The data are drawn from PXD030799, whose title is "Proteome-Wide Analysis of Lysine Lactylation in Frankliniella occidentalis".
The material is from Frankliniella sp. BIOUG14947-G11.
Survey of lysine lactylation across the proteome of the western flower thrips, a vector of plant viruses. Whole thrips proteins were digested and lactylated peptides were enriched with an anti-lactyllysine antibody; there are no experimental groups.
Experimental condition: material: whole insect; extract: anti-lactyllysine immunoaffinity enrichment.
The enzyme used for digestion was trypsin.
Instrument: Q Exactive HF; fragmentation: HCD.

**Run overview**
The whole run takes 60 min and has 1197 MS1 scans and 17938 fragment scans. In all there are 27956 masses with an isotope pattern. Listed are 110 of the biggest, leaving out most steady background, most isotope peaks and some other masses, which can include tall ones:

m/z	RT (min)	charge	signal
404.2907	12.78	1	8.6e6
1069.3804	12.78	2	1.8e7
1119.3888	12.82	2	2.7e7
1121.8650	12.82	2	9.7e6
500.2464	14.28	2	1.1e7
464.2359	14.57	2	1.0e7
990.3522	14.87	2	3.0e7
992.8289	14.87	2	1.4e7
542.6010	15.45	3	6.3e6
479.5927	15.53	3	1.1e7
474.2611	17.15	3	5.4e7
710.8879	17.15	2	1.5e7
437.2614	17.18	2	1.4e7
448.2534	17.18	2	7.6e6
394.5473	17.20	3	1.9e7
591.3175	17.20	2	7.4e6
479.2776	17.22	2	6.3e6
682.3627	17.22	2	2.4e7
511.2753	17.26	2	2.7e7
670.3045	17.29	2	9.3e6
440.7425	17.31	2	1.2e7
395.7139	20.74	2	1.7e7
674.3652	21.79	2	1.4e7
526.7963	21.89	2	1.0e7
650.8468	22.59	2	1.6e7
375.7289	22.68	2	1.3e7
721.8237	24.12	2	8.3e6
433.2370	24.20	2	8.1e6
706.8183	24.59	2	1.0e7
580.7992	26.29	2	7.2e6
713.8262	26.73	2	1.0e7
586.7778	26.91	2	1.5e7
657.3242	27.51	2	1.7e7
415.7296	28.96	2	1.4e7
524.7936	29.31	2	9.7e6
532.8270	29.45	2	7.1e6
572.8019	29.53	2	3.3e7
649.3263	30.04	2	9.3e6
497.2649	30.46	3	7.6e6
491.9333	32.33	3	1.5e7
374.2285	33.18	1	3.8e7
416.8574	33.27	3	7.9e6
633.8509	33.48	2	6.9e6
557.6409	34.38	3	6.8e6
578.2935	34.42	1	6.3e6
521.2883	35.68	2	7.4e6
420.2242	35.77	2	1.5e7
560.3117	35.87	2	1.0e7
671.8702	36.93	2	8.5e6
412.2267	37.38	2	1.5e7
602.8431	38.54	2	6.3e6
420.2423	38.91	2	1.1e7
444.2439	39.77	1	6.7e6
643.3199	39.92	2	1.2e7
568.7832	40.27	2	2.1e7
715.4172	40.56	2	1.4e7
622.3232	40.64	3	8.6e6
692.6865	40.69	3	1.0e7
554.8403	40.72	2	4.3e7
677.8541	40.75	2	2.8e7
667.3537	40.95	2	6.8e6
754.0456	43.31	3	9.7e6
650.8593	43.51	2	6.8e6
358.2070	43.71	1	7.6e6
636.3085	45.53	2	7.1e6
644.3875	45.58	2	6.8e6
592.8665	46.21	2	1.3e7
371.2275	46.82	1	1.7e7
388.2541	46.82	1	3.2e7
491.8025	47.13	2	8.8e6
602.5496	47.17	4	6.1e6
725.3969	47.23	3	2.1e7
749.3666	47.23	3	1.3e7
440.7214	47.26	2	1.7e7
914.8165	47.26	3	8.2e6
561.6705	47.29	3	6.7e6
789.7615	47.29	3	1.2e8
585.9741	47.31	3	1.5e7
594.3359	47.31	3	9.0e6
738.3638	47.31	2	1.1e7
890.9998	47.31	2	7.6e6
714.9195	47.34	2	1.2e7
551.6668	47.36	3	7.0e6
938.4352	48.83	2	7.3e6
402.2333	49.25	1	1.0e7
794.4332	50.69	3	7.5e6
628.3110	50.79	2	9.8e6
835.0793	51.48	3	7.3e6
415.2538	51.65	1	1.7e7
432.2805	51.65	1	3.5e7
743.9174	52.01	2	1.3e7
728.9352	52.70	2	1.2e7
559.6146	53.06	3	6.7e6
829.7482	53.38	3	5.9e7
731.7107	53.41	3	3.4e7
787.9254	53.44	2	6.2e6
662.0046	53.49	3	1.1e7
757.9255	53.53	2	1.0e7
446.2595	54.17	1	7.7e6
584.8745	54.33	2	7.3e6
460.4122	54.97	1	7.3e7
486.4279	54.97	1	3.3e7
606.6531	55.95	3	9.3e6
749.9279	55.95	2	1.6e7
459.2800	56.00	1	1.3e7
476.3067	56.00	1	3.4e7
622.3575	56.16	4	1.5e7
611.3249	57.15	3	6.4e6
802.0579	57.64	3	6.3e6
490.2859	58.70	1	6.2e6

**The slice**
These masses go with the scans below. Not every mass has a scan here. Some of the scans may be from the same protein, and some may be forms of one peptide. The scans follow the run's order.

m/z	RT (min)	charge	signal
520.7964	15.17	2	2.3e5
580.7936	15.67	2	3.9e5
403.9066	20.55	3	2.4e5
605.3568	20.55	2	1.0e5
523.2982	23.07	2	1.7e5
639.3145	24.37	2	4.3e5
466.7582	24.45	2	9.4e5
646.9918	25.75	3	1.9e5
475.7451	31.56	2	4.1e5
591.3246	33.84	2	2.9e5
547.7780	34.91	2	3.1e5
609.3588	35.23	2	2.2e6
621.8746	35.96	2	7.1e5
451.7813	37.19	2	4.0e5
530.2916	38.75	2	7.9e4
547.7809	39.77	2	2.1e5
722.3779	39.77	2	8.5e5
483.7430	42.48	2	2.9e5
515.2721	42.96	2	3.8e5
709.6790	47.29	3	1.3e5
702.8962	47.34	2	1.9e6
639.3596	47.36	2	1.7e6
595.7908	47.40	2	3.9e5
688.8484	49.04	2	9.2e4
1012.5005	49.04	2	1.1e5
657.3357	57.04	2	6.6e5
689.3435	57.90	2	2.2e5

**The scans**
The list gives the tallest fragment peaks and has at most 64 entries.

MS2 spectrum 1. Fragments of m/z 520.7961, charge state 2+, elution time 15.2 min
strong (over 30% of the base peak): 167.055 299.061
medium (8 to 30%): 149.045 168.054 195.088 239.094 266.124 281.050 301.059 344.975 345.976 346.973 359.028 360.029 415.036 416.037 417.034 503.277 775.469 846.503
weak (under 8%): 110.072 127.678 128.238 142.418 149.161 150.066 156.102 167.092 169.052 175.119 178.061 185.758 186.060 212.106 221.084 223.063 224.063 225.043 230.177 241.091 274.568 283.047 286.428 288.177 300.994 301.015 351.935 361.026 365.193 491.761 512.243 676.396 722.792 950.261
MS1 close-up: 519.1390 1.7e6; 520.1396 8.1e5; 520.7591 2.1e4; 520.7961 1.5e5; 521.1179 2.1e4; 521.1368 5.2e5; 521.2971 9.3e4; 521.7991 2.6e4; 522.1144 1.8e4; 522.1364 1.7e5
What each peak is: 846.503 = y7; 195.088 = b2; 775.469 = y6; 266.124 = b3; 676.396 = y5; 110.072 = imm(H); 365.193 = b4; 167.092 = a2; 175.119 = y1; 288.177 = y4++
Possible peptides:
1) GHAVTK[+72.0211]SLR [0.85]
From: Glycogen [starch] synthase (LOC113208859, A0A9C6WZJ5, Frankliniella occidentalis)

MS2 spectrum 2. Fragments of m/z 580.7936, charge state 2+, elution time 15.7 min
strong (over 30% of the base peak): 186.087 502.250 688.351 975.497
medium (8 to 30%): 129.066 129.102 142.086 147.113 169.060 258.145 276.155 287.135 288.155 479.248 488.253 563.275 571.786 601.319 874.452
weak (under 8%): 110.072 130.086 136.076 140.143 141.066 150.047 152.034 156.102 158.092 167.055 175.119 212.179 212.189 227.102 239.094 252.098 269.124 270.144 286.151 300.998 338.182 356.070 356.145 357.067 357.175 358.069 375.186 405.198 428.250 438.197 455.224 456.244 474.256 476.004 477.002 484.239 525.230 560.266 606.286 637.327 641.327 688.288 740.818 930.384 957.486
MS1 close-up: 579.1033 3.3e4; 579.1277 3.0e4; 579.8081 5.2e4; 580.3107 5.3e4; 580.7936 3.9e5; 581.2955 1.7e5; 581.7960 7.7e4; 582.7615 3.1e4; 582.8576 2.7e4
What each peak is: 502.250 = y4; 688.351 = y6; 975.497 = y8; 186.087 = b2; 276.155 = y2; 169.060 = b2-NH3; 874.452 = y7; 488.253 = y8++; 479.248 = y8-H2O++; 571.786 = precursor-H2O++; 129.102 = y1-H2O; 601.319 = y5; 258.145 = y2-H2O; 147.113 = y1; 288.155 = TK[+58.0055] internal; 287.135 = b3; 356.145 = PEE internal; 269.124 = b3-H2O; 641.327 = b6-H2O; 455.224 = b4-H2O; 158.092 = a2; 357.175 = TK[+58.0055]S-H2O internal; 957.486 = y8-H2O; 130.086 = y1-NH3; 227.102 = PE internal; 474.256 = TK[+58.0055]SV internal; 375.186 = TK[+58.0055]S internal; 405.198 = y3; 484.239 = y4-H2O; 560.266 = b5; 270.144 = TK[+58.0055]-H2O internal
Possible peptides:
1) GQTK[+58.0055]SVPEEK [0.75]
From: Glutathione S-transferase 1 isoform X3 (LOC113214303, A0A9C6XW92, Frankliniella occidentalis), if the peptide is right

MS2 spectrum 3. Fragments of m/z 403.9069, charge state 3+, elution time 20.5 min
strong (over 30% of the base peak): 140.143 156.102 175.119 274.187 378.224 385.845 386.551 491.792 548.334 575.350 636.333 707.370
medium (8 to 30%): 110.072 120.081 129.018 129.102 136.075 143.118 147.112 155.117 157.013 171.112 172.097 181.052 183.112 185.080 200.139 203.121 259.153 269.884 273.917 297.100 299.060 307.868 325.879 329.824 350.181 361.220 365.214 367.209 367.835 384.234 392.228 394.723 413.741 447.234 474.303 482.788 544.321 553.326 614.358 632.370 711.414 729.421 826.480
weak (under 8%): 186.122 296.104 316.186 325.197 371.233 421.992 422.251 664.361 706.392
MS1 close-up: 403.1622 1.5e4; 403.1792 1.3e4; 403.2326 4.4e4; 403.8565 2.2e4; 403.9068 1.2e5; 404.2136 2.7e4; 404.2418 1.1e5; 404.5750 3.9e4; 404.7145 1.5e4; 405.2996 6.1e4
What each peak is: 491.792 = y8++; 548.334 = y9++; 575.350 = y4; 274.187 = y2; 175.119 = y1; 474.303 = y3; 200.139 = a2; 632.370 = y5; 413.741 = y7++; 482.788 = y8-H2O++; 365.214 = y6++; 614.358 = y5-H2O; 729.421 = y6; 711.414 = y6-H2O; 826.480 = y7; 384.234 = b3; 367.209 = b3-NH3
Possible peptides:
1) NLRPPGTK[+72.0211]VR [0.90]
From: very-long-chain enoyl-CoA reductase (LOC113210083, A0A6J1SS28, Frankliniella occidentalis)

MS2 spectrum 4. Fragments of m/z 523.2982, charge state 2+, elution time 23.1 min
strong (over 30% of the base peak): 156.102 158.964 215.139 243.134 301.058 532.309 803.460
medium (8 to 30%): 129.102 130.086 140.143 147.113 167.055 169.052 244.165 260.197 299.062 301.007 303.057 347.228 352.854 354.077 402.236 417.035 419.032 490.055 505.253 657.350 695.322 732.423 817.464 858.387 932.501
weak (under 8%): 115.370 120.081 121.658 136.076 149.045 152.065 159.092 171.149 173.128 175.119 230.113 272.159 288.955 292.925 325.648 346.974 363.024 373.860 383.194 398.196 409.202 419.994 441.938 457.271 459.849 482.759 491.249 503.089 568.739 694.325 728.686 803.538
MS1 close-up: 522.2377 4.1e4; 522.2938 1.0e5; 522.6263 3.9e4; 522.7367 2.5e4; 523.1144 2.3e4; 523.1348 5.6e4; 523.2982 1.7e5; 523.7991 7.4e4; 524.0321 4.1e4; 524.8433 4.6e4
What each peak is: 803.460 = y7; 215.139 = a2; 243.134 = b2; 532.309 = y5; 147.113 = y1; 732.423 = y6; 932.501 = y8; 129.102 = y1-H2O; 347.228 = y3; 402.236 = y7++; 130.086 = y1-NH3; 260.197 = y2
Possible peptides:
1) LEAK[+72.0211]GQSLK [0.90]
From: very-long-chain enoyl-CoA reductase (LOC113210083, A0A6J1SS28, Frankliniella occidentalis)

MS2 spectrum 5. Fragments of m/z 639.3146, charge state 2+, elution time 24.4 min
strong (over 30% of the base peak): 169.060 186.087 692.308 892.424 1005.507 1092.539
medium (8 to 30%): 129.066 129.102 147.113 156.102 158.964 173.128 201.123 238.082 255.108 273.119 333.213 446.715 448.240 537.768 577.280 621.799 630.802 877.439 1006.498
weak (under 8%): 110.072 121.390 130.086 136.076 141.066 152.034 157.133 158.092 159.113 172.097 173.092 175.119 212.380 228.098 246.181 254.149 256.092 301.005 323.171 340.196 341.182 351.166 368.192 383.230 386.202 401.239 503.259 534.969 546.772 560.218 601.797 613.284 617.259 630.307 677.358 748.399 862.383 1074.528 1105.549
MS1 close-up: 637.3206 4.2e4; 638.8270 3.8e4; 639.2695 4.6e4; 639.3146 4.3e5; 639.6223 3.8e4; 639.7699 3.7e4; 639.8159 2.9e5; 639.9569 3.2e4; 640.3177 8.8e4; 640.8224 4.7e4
What each peak is: 1092.539 = y9; 892.424 = y7; 186.087 = b2; 692.308 = y6; 1005.507 = y8; 169.060 = b2-NH3; 173.128 = SL-CO internal; 273.119 = b3; 255.108 = b3-H2O; 333.213 = y3; 147.113 = y1; 577.280 = y5; 201.123 = SL internal; 129.102 = y1-H2O; 446.715 = y7++; 630.802 = precursor-NH3++; 537.768 = y9-H2O++; 448.240 = y4; 130.086 = y1-NH3; 256.092 = b3-NH3; 546.772 = y9++; 503.259 = y8++; 368.192 = b4-H2O; 1074.528 = y9-H2O; 386.202 = b4; 401.239 = SLK[+72.0211] internal; 560.218 = K[+72.0211]DED internal; 601.797 = y10-H2O++; 630.307 = precursor-H2O++; 158.092 = a2; 246.181 = y2; 383.230 = SLK[+72.0211]-H2O internal
Possible peptides:
1) GQSLK[+72.0211]DEDSVK [0.90]
From: very-long-chain enoyl-CoA reductase (LOC113210083, A0A6J1SS28, Frankliniella occidentalis)

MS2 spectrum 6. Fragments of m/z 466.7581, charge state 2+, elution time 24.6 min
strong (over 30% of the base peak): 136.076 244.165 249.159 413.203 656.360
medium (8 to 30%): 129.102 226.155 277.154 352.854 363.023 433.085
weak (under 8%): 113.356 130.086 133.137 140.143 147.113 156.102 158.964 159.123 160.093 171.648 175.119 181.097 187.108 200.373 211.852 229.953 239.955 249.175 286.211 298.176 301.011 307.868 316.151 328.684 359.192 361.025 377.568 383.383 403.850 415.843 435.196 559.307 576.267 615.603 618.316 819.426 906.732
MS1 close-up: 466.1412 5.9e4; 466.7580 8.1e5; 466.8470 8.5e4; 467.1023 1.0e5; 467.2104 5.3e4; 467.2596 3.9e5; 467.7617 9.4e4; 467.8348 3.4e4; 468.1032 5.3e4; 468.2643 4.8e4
What each peak is: 413.203 = PK[+72.0211]D internal; 656.360 = y5; 249.159 = a2; 136.076 = imm(Y); 244.165 = y2; 277.154 = b2; 129.102 = y1-H2O; 226.155 = y2-H2O; 298.176 = PK[+72.0211] internal; 147.113 = y1; 559.307 = y4; 576.267 = YPK[+72.0211]D internal; 316.151 = K[+72.0211]D internal; 328.684 = y5++; 359.192 = y3; 819.426 = y6; 130.086 = y1-NH3
Possible peptides:
1) LYPK[+72.0211]DPK [0.90]
From: Glutathione S-transferase 1 isoform X3 (LOC113214303, A0A9C6XW92, Frankliniella occidentalis)

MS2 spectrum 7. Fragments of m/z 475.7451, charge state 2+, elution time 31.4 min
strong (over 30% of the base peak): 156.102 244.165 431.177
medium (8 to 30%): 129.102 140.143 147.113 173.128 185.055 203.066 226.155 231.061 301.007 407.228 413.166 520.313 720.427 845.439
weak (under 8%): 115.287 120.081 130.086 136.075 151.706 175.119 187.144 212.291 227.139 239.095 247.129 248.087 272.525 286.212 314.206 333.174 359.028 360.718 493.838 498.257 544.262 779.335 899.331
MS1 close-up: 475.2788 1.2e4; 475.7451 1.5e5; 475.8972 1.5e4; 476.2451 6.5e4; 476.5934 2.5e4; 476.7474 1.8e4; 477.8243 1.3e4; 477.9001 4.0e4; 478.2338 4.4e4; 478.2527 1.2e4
What each peak is: 244.165 = y2; 431.177 = b3; 407.228 = y3; 720.427 = y5; 147.113 = y1; 520.313 = y4; 226.155 = y2-H2O; 413.166 = b3-H2O; 203.066 = a2; 129.102 = y1-H2O; 231.061 = b2; 544.262 = b4; 136.075 = imm(Y); 130.086 = y1-NH3; 314.206 = K[+72.0211]L internal; 360.718 = y5++; 286.212 = K[+72.0211]L-CO internal; 227.139 = y2-NH3
Possible peptides:
1) DDK[+72.0211]LYPK [0.90]
From: Glutathione S-transferase 1 isoform X3 (LOC113214303, A0A9C6XW92, Frankliniella occidentalis)

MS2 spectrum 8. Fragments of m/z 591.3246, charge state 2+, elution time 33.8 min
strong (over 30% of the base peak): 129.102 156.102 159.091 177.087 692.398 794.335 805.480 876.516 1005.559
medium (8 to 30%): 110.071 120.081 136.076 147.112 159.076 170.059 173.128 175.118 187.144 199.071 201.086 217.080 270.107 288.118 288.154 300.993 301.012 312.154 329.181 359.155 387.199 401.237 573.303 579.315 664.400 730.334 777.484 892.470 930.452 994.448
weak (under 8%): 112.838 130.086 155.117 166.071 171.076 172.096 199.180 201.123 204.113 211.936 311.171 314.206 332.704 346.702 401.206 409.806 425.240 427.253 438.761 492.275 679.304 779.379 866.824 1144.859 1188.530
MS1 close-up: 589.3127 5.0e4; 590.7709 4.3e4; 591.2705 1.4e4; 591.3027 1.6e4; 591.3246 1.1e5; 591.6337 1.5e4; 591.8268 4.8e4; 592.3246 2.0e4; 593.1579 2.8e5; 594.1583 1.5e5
What each peak is: 177.087 = y2; 805.480 = b6; 692.398 = b5; 1005.559 = b8; 876.516 = b7; 136.076 = imm(Y); 288.118 = y3-H2O; 159.076 = y2-H2O; 664.400 = a5; 777.484 = a6; 401.237 = SK[+72.0211]I internal; 359.155 = y4-H2O; 579.315 = b4; 346.702 = b5++; 401.206 = IAES internal; 438.761 = b7++; 427.253 = IIAE internal
Possible peptides:
1) KYSK[+72.0211]IIAESA [0.90]
From: Oligomycin sensitivity conferral protein (LOC113204603, A0A6J1S3K7, Frankliniella occidentalis)

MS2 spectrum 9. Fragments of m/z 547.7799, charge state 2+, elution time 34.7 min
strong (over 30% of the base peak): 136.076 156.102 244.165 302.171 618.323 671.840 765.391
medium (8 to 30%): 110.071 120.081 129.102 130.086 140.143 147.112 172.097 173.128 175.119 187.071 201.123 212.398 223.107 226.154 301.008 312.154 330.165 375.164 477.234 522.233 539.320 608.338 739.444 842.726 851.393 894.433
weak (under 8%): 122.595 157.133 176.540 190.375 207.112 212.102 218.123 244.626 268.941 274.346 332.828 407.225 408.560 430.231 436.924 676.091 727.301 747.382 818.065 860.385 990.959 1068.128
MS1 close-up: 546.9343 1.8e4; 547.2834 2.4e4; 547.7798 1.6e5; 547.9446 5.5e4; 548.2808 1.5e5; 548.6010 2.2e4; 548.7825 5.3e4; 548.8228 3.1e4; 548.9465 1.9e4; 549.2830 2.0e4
What each peak is: 765.391 = y6; 136.076 = imm(Y); 618.323 = y5; 244.165 = y2; 302.171 = a2; 129.102 = y1-H2O; 330.165 = b2; 894.433 = y7; 173.128 = a1; 147.112 = y1; 477.234 = b3; 120.081 = imm(F); 375.164 = PNY internal; 851.393 = b6; 522.233 = FPNY internal; 226.154 = y2-H2O; 312.154 = b2-H2O; 130.086 = y1-NH3; 212.102 = PN internal; 407.225 = y3
Possible peptides:
1) K[+72.0211]EFPNYPK [0.90]
From: very-long-chain enoyl-CoA reductase (LOC113210083, A0A6J1SS28, Frankliniella occidentalis)

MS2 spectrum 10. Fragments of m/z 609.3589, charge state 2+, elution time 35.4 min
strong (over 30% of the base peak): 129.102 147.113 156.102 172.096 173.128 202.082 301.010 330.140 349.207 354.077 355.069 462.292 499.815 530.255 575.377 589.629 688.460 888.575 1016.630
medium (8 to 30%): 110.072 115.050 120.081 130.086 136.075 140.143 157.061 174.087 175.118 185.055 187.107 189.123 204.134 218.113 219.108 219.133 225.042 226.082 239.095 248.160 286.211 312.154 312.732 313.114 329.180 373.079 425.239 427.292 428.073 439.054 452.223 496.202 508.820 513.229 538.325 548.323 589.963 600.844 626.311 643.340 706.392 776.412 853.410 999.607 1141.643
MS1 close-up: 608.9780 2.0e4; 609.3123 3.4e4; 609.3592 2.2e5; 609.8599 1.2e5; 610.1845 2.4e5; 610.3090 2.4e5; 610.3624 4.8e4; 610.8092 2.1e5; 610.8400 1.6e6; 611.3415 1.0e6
What each peak is: 688.460 = y6; 888.575 = y7; 575.377 = y5; 349.207 = y3; 499.815 = y8-H2O++; 462.292 = y4; 202.082 = b2; 147.113 = y1; 129.102 = y1-H2O; 330.140 = b3; 530.255 = b4; 1016.630 = y8; 313.114 = b3-NH3; 513.229 = b4-NH3; 130.086 = y1-NH3; 248.160 = y2; 508.820 = y8++; 999.607 = y8-NH3; 626.311 = b5-NH3; 185.055 = b2-NH3; 643.340 = b5; 427.292 = K[+72.0211]IL internal; 600.844 = precursor-NH3++; 329.180 = QK[+72.0211] internal; 174.087 = a2
Possible peptides:
1) SNQK[+72.0211]ILLTTK [0.90]
From: Oligomycin sensitivity conferral protein (LOC113204603, A0A6J1S3K7, Frankliniella occidentalis)

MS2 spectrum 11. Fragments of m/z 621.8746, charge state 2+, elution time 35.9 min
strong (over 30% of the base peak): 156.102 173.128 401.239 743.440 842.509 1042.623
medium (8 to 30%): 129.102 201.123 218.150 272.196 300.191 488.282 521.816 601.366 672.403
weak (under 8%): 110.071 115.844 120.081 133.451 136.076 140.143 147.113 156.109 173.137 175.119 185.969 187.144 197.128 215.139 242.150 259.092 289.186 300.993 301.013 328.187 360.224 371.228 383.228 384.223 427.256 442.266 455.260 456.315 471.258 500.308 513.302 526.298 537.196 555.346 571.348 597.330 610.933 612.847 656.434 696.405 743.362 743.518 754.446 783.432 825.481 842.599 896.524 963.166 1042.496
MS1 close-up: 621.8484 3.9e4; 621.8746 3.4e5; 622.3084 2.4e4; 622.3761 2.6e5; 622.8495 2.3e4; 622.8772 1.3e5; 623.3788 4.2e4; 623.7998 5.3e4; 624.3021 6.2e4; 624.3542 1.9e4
What each peak is: 173.128 = a2; 743.440 = y8; 842.509 = y9; 1042.623 = y10; 401.239 = b3; 521.816 = y10++; 272.196 = VK[+72.0211]-CO internal; 672.403 = y7; 201.123 = b2; 300.191 = VK[+72.0211] internal; 601.366 = y6; 488.282 = y5; 218.150 = y2; 129.102 = y1-H2O; 147.113 = y1; 500.308 = b4; 371.228 = K[+72.0211]VA internal; 360.224 = y4; 383.228 = b3-H2O; 289.186 = y3; 384.223 = AAIQ internal; 442.266 = b8++; 471.258 = y5-NH3; 825.481 = y9-NH3; 242.150 = IQ internal; 571.348 = b5; 513.302 = b10++
Possible peptides:
1) TVK[+72.0211]VAAIQAAAK [0.90]
From: Oligomycin sensitivity conferral protein (LOC113204603, A0A6J1S3K7, Frankliniella occidentalis)

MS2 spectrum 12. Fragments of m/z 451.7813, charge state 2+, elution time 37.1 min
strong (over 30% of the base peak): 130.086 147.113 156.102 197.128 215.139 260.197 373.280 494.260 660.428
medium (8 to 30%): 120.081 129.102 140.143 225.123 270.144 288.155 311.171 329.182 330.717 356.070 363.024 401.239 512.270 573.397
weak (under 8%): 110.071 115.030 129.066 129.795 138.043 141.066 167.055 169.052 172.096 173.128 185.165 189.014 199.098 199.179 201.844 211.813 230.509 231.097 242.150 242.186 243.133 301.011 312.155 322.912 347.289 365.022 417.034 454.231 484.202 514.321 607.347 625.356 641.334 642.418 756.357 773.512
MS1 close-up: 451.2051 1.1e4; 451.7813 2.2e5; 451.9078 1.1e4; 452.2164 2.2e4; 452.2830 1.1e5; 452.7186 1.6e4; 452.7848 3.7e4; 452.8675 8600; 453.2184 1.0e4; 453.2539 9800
What each peak is: 660.428 = y5; 147.113 = y1; 215.139 = a2; 260.197 = y2; 130.086 = y1-NH3; 373.280 = y3; 512.270 = b4-H2O; 401.239 = LSK[+72.0211] internal; 129.102 = y1-H2O; 573.397 = y4; 288.155 = SK[+72.0211] internal; 330.717 = y5++; 225.123 = b2-H2O; 270.144 = SK[+72.0211]-H2O internal; 243.133 = b2; 312.155 = b3-H2O; 625.356 = b5-H2O; 773.512 = y6; 242.186 = y2-H2O; 514.321 = LSK[+72.0211]L internal; 642.418 = y5-H2O
Possible peptides:
1) ELSK[+72.0211]LIK [0.90]
From: Aspartate aminotransferase (LOC113209332, A0A6J1SVU2, Frankliniella occidentalis)

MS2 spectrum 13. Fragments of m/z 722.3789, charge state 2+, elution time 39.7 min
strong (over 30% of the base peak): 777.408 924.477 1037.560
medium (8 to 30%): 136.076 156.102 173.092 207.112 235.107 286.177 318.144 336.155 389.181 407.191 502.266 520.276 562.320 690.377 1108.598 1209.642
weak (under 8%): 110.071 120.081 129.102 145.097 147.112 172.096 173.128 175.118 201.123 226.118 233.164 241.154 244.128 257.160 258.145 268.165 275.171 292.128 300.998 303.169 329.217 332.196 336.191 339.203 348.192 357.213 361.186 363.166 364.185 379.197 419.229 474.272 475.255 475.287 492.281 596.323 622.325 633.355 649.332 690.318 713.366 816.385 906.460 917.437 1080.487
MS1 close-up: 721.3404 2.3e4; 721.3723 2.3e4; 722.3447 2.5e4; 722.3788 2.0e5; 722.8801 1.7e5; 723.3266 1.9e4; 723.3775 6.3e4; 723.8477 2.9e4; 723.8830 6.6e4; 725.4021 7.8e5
What each peak is: 924.477 = y8; 777.408 = y7; 1037.560 = y9; 690.377 = y6; 136.076 = imm(Y); 235.107 = b2; 389.181 = b4-H2O; 207.112 = a2; 1108.598 = y10; 336.155 = b3; 1209.642 = y11; 318.144 = b3-H2O; 562.320 = y4; 407.191 = b4; 502.266 = b5-H2O; 173.092 = AT internal; 520.276 = b5; 286.177 = TAL internal; 357.213 = ATAL internal; 492.281 = a5; 275.171 = y2; 633.355 = y5; 244.128 = ATA internal; 226.118 = ATA-H2O internal; 475.287 = y3; 147.112 = y1; 258.145 = y2-NH3; 120.081 = imm(F); 268.165 = TAL-H2O internal; 713.366 = precursor-H2O++; 292.128 = FSG internal; 419.229 = ALFS internal; 129.102 = y1-H2O; 379.197 = a4; 363.166 = FSGA internal; 596.323 = y11-H2O++; 348.192 = LFS internal; 145.097 = AT-CO internal; 257.160 = y2-H2O; 906.460 = y8-H2O; 332.196 = ALF internal
Possible peptides:
1) YATALFSGASK[+72.0211]QK [0.90]
From: Oligomycin sensitivity conferral protein (LOC113204603, A0A6J1S3K7, Frankliniella occidentalis)

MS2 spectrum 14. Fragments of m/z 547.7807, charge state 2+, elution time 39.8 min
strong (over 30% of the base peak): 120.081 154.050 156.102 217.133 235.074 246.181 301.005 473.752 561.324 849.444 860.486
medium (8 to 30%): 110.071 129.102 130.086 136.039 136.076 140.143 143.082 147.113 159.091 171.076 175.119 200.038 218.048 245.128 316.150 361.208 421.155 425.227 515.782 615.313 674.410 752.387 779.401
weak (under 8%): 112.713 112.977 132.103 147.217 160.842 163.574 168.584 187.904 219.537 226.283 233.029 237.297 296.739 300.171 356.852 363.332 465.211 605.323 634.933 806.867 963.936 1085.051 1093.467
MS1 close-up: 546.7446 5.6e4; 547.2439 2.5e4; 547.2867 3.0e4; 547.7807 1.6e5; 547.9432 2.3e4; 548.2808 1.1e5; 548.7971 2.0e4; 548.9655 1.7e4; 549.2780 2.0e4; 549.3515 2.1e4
What each peak is: 860.486 = y6; 235.074 = b2; 561.324 = y4; 246.181 = y2; 674.410 = y5; 147.113 = y1; 129.102 = y1-H2O; 515.782 = precursor-CH4SO++; 421.155 = b3; 615.313 = WLK[+72.0211]D internal; 171.076 = b2-CH4SO; 159.091 = imm(W); 361.208 = y3; 130.086 = y1-NH3
Possible peptides:
1) SM[+15.9949]WLK[+72.0211]DVK [0.90]
From: Aspartate aminotransferase (LOC113209332, A0A6J1SVU2, Frankliniella occidentalis)

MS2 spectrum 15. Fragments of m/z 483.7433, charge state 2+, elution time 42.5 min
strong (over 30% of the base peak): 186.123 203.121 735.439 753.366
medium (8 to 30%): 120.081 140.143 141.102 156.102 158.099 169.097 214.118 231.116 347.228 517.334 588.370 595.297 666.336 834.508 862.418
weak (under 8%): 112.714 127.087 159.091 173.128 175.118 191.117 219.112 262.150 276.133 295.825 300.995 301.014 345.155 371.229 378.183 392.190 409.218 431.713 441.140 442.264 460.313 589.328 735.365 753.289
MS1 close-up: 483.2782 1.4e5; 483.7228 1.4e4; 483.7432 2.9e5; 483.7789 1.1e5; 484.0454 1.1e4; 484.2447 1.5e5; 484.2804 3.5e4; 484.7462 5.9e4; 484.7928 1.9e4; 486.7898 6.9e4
What each peak is: 753.366 = y6; 186.123 = a2; 214.118 = b2; 595.297 = y4; 666.336 = y5; 120.081 = imm(F); 159.091 = imm(W); 409.218 = y3; 175.118 = y1; 392.190 = y3-NH3; 345.155 = SAW internal; 262.150 = y2
Possible peptides:
1) NVSAWFSR [0.99]
From: Glutathione S-transferase 1 isoform X3 (LOC113214303, A0A9C6XW92, Frankliniella occidentalis)

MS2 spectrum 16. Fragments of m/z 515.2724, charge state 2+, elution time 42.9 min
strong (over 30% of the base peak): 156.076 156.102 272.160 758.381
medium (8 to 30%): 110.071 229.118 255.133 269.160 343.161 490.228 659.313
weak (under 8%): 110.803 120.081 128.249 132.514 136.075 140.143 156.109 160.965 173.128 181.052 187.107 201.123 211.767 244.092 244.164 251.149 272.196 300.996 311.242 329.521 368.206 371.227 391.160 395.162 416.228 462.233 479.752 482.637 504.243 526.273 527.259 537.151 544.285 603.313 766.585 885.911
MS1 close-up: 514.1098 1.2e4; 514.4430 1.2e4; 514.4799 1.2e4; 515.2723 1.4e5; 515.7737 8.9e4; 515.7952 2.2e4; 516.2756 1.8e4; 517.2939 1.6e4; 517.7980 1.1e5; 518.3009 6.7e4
What each peak is: 272.160 = b2; 758.381 = y6; 156.076 = y1; 659.313 = y5; 110.071 = imm(H); 269.160 = y2; 255.133 = b2-NH3; 343.161 = VDQ internal; 490.228 = VDQF internal; 544.285 = y4; 416.228 = y3; 244.092 = DQ internal; 391.160 = DQF internal; 244.164 = a2; 120.081 = imm(F); 371.227 = b3; 479.752 = y7++; 251.149 = y2-H2O; 504.243 = DQFL internal; 526.273 = y4-H2O; 527.259 = y4-NH3
Possible peptides:
1) AK[+72.0211]VDQFLH [0.90]
From: Glutathione S-transferase 1 isoform X3 (LOC113214303, A0A9C6XW92, Frankliniella occidentalis)

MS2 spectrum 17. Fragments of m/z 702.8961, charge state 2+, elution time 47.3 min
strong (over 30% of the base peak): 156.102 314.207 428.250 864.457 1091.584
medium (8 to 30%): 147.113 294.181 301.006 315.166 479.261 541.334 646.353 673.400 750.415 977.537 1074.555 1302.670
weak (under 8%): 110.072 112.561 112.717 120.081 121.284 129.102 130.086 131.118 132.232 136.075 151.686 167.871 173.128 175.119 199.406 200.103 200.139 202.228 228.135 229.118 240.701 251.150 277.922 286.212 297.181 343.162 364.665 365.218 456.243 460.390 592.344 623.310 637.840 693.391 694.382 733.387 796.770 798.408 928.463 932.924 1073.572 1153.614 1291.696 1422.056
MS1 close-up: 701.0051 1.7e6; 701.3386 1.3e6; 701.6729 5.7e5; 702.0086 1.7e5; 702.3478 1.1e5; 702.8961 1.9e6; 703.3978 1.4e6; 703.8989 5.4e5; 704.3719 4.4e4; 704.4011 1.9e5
What each peak is: 1091.584 = y10; 314.207 = b2; 864.457 = y8; 428.250 = b3; 750.415 = y7; 977.537 = y9; 479.261 = y4; 1074.555 = y10-NH3; 147.113 = y1; 315.166 = K[+72.0211]N internal; 294.181 = y2; 541.334 = b4; 646.353 = y11++; 297.181 = b2-NH3; 592.344 = y5; 286.212 = a2; 365.218 = y3; 693.391 = y6; 129.102 = y1-H2O; 120.081 = imm(F); 637.840 = y11-NH3++; 228.135 = NL internal; 200.139 = NL-CO internal; 1073.572 = y10-H2O; 694.382 = precursor-NH3++; 1291.696 = y11; 130.086 = y1-NH3; 733.387 = y7-NH3
Possible peptides:
1) LK[+72.0211]NLNGTINAFK [0.90]
From: Oligomycin sensitivity conferral protein (LOC113204603, A0A6J1S3K7, Frankliniella occidentalis)

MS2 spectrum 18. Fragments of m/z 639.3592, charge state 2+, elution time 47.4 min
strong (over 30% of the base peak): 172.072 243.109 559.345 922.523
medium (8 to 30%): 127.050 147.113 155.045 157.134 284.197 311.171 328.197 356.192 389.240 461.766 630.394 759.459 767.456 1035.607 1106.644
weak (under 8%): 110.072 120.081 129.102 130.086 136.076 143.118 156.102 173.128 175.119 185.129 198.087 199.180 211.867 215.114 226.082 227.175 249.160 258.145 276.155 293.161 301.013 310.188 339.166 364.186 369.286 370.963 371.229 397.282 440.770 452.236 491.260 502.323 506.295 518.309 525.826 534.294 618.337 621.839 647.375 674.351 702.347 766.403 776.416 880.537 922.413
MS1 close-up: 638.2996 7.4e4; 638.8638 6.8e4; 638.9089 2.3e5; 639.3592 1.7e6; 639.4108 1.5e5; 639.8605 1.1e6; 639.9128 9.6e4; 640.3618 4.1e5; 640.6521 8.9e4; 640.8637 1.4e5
What each peak is: 922.523 = y7; 243.109 = b3; 172.072 = b2; 559.345 = y5; 759.459 = y6; 1035.607 = y8; 157.134 = AI-CO internal; 461.766 = y7++; 1106.644 = y9; 389.240 = y3; 155.045 = b2-NH3; 284.197 = GLL internal; 356.192 = b4; 147.113 = y1; 328.197 = a4; 276.155 = y2; 199.180 = LL-CO internal; 339.166 = b4-NH3; 258.145 = y2-H2O; 364.186 = YK[+72.0211] internal; 129.102 = y1-H2O; 227.175 = LL internal; 136.076 = imm(Y); 130.086 = y1-NH3; 215.114 = a3; 185.129 = AI internal; 226.082 = b3-NH3; 502.323 = y4; 702.347 = b6-NH3; 518.309 = y8++; 371.229 = y3-H2O; 534.294 = IYK[+72.0211]G internal
Possible peptides:
1) GNAIYK[+72.0211]GLLEK [0.90]
From: Glutathione S-transferase 1 isoform X3 (LOC113214303, A0A9C6XW92, Frankliniella occidentalis)

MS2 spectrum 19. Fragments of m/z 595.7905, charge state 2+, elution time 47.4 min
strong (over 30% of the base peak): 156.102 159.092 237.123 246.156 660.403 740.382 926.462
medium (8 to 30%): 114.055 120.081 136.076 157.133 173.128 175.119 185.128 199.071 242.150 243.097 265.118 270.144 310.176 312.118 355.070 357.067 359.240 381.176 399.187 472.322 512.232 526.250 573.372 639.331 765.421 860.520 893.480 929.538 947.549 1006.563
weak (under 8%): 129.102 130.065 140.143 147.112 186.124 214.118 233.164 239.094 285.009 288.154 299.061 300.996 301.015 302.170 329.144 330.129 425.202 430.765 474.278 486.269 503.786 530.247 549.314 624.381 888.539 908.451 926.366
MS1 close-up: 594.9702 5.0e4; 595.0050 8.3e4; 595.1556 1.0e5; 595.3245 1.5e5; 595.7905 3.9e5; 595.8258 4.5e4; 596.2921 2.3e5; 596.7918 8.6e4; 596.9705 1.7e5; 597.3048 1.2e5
What each peak is: 237.123 = a2; 926.462 = y7; 159.092 = imm(W); 740.382 = y6; 310.176 = y2; 526.250 = y4; 136.076 = imm(Y); 265.118 = b2; 639.331 = y5; 425.202 = y3; 129.102 = y1-H2O; 908.451 = y7-H2O; 147.112 = y1
Possible peptides:
1) TYWTITDYK [0.99]
From: Protein takeout-like (LOC113205505, A0A6J1S7F3, Frankliniella occidentalis)

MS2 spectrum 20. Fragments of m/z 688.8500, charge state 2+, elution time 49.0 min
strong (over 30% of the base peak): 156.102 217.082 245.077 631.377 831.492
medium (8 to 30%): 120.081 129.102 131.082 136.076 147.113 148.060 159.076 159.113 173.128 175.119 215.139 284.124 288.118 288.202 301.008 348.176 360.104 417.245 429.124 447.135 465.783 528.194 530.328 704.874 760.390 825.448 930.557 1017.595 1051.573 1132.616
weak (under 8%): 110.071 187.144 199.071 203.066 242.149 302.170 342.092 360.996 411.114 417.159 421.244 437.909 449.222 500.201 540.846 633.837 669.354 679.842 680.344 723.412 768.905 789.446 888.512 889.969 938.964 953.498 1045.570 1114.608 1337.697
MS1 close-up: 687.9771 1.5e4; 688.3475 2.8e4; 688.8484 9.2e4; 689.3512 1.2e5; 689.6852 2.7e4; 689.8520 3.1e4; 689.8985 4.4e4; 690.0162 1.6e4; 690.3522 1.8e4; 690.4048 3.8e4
What each peak is: 831.492 = y6; 631.377 = y5; 245.077 = b2; 217.082 = a2; 1132.616 = y9; 1017.595 = y8; 429.124 = b4-H2O; 360.104 = b3; 930.557 = y7; 175.119 = y1; 417.245 = y3; 447.135 = b4; 528.194 = b5-H2O; 215.139 = TL internal; 288.202 = y2; 530.328 = y4; 465.783 = y7++; 342.092 = b3-H2O; 302.170 = K[+72.0211]T internal; 1114.608 = y9-H2O; 680.344 = precursor-H2O++ iso1; 203.066 = DS internal; 679.842 = precursor-H2O++; 187.144 = TL-CO internal
Possible peptides:
1) DEDSVK[+72.0211]TLELR [0.90]
From: very-long-chain enoyl-CoA reductase (LOC113210083, A0A6J1SS28, Frankliniella occidentalis)

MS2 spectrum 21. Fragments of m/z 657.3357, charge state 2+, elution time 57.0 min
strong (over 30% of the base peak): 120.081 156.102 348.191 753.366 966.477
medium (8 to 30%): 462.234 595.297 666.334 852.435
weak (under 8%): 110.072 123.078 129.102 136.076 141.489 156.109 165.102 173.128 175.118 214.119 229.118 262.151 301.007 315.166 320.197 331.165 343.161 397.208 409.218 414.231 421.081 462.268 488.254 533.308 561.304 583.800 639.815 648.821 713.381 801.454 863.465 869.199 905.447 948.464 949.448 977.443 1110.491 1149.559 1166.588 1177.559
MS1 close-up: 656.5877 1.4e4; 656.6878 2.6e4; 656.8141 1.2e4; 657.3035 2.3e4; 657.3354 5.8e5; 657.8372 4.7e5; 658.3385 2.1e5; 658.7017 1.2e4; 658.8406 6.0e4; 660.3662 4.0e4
Against scan 15, this peptide measures about 347.18 Da heavier. The peaks in common include scan 15's y1, y2, y3, y4, y5 and y6. Moved by the same mass: scan 15's b2 to 561.304 (b4 here).
What each peak is: 966.477 = y8; 753.366 = y6; 120.081 = imm(F); 348.191 = b2; 852.435 = y7; 462.234 = b3; 595.297 = y4; 666.334 = y5; 409.218 = y3; 949.448 = y8-NH3; 315.166 = K[+72.0211]N internal; 331.165 = b2-NH3; 262.151 = y2; 175.118 = y1; 561.304 = b4; 320.197 = a2; 1166.588 = y9; 533.308 = a4; 414.231 = K[+72.0211]NV internal; 583.800 = y9++; 1149.559 = y9-NH3; 948.464 = y8-H2O; 648.821 = precursor-NH3++; 905.447 = b7; 214.119 = NV internal
Possible peptides:
1) FK[+72.0211]NVSAWFSR [0.90]
From: Glutathione S-transferase 1 isoform X3 (LOC113214303, A0A9C6XW92, Frankliniella occidentalis)

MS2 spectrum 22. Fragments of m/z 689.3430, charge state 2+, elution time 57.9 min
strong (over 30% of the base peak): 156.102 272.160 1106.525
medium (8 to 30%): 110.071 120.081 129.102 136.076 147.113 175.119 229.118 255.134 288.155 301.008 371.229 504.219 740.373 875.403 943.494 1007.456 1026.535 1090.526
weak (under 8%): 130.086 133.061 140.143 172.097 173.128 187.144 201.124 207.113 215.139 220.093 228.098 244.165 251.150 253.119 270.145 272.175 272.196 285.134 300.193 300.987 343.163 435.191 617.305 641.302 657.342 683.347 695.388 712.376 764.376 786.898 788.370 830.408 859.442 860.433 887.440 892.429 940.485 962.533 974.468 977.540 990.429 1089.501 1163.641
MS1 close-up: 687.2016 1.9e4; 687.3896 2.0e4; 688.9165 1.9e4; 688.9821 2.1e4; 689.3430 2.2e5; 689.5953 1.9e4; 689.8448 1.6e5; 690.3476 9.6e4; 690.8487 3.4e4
Against scan 16, the neutral mass is about 348.14 Da heavier. The peaks in common include scan 16's b2 and b3. Moved by the same mass: that scan's y1 to 504.219 (y4 here), y2 to 617.305 (y5 here), y3 to 764.376 (y6 here), y4 to 892.429 (y7 here), y5 to 1007.456 (y8 here).
What each peak is: 272.160 = b2; 1106.525 = y9; 1007.456 = y8; 504.219 = y4; 255.134 = b2-NH3; 371.229 = b3; 120.081 = imm(F); 110.071 = imm(H); 875.403 = y7-NH3; 1089.501 = y9-NH3; 133.061 = y1; 617.305 = y5; 244.165 = a2; 764.376 = y6; 892.429 = y7; 990.429 = y8-NH3; 220.093 = y2; 343.163 = VDQ internal
Possible peptides:
1) AK[+72.0211]VDQFLHFSN [0.90]
From: Glutathione S-transferase 1 isoform X3 (LOC113214303, A0A9C6XW92, Frankliniella occidentalis)

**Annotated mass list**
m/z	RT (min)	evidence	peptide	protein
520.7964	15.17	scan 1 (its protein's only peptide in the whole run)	GHAVTK[+72.0211]SLR	Glycogen [starch] synthase (A0A9C6WZJ5) (rests on one peptide)
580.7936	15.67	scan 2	GQTK[+58.0055]SVPEEK (uncertain)	Glutathione S-transferase 1 isoform X3 (A0A9C6XW92), if the peptide is right
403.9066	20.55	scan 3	NLRPPGTK[+72.0211]VR	very-long-chain enoyl-CoA reductase (A0A6J1SS28)
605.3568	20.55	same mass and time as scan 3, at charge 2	NLRPPGTK[+72.0211]VR	very-long-chain enoyl-CoA reductase (A0A6J1SS28)
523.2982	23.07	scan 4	LEAK[+72.0211]GQSLK	very-long-chain enoyl-CoA reductase (A0A6J1SS28)
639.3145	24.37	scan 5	GQSLK[+72.0211]DEDSVK	very-long-chain enoyl-CoA reductase (A0A6J1SS28)
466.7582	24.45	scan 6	LYPK[+72.0211]DPK	Glutathione S-transferase 1 isoform X3 (A0A9C6XW92)
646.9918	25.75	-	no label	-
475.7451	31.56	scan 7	DDK[+72.0211]LYPK	Glutathione S-transferase 1 isoform X3 (A0A9C6XW92)
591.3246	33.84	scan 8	KYSK[+72.0211]IIAESA	Oligomycin sensitivity conferral protein (A0A6J1S3K7)
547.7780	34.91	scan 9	K[+72.0211]EFPNYPK	very-long-chain enoyl-CoA reductase (A0A6J1SS28)
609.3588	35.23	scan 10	SNQK[+72.0211]ILLTTK	Oligomycin sensitivity conferral protein (A0A6J1S3K7)
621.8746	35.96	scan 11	TVK[+72.0211]VAAIQAAAK	Oligomycin sensitivity conferral protein (A0A6J1S3K7)
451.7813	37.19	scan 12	ELSK[+72.0211]LIK	Aspartate aminotransferase (A0A6J1SVU2)
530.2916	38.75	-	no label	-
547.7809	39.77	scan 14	SM[+15.9949]WLK[+72.0211]DVK	Aspartate aminotransferase (A0A6J1SVU2)
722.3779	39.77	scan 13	YATALFSGASK[+72.0211]QK	Oligomycin sensitivity conferral protein (A0A6J1S3K7)
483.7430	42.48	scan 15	NVSAWFSR	Glutathione S-transferase 1 isoform X3 (A0A9C6XW92)
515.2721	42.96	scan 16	AK[+72.0211]VDQFLH	Glutathione S-transferase 1 isoform X3 (A0A9C6XW92)
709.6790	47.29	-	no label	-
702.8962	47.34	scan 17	LK[+72.0211]NLNGTINAFK	Oligomycin sensitivity conferral protein (A0A6J1S3K7)
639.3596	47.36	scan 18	GNAIYK[+72.0211]GLLEK	Glutathione S-transferase 1 isoform X3 (A0A9C6XW92)
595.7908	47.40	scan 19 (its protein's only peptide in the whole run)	TYWTITDYK	Protein takeout-like (A0A6J1S7F3) (rests on one peptide)
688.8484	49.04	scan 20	DEDSVK[+72.0211]TLELR	very-long-chain enoyl-CoA reductase (A0A6J1SS28)
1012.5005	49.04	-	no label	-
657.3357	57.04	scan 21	FK[+72.0211]NVSAWFSR	Glutathione S-transferase 1 isoform X3 (A0A9C6XW92)
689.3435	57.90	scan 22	AK[+72.0211]VDQFLHFSN	Glutathione S-transferase 1 isoform X3 (A0A9C6XW92)

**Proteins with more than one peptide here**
- Scans 3, 4, 5, 9 and 20: 5 peptides of very-long-chain enoyl-CoA reductase (LOC113210083, A0A6J1SS28, Frankliniella occidentalis). These scans cover residues 47-66, 209-218 and 283-290 of its 300 residues.
- Scans 6, 7, 15, 16, 18, 21 and 22: 7 peptides of Glutathione S-transferase 1 isoform X3 (LOC113214303, A0A9C6XW92, Frankliniella occidentalis). These scans cover residues 83-92, 95-105, 181-190 and 205-215 of its 219 residues. Scan 2 may belong here too.
- Scans 8, 10, 11, 13 and 17: 5 peptides of Oligomycin sensitivity conferral protein (LOC113204603, A0A6J1S3K7, Frankliniella occidentalis). These scans cover residues 36-48, 82-93, 114-125, 163-172 and 200-209 of its 209 residues.
- Scans 12 and 14: 2 peptides of Aspartate aminotransferase (LOC113209332, A0A6J1SVU2, Frankliniella occidentalis). These scans cover residues 230-236 and 340-347 of its 432 residues.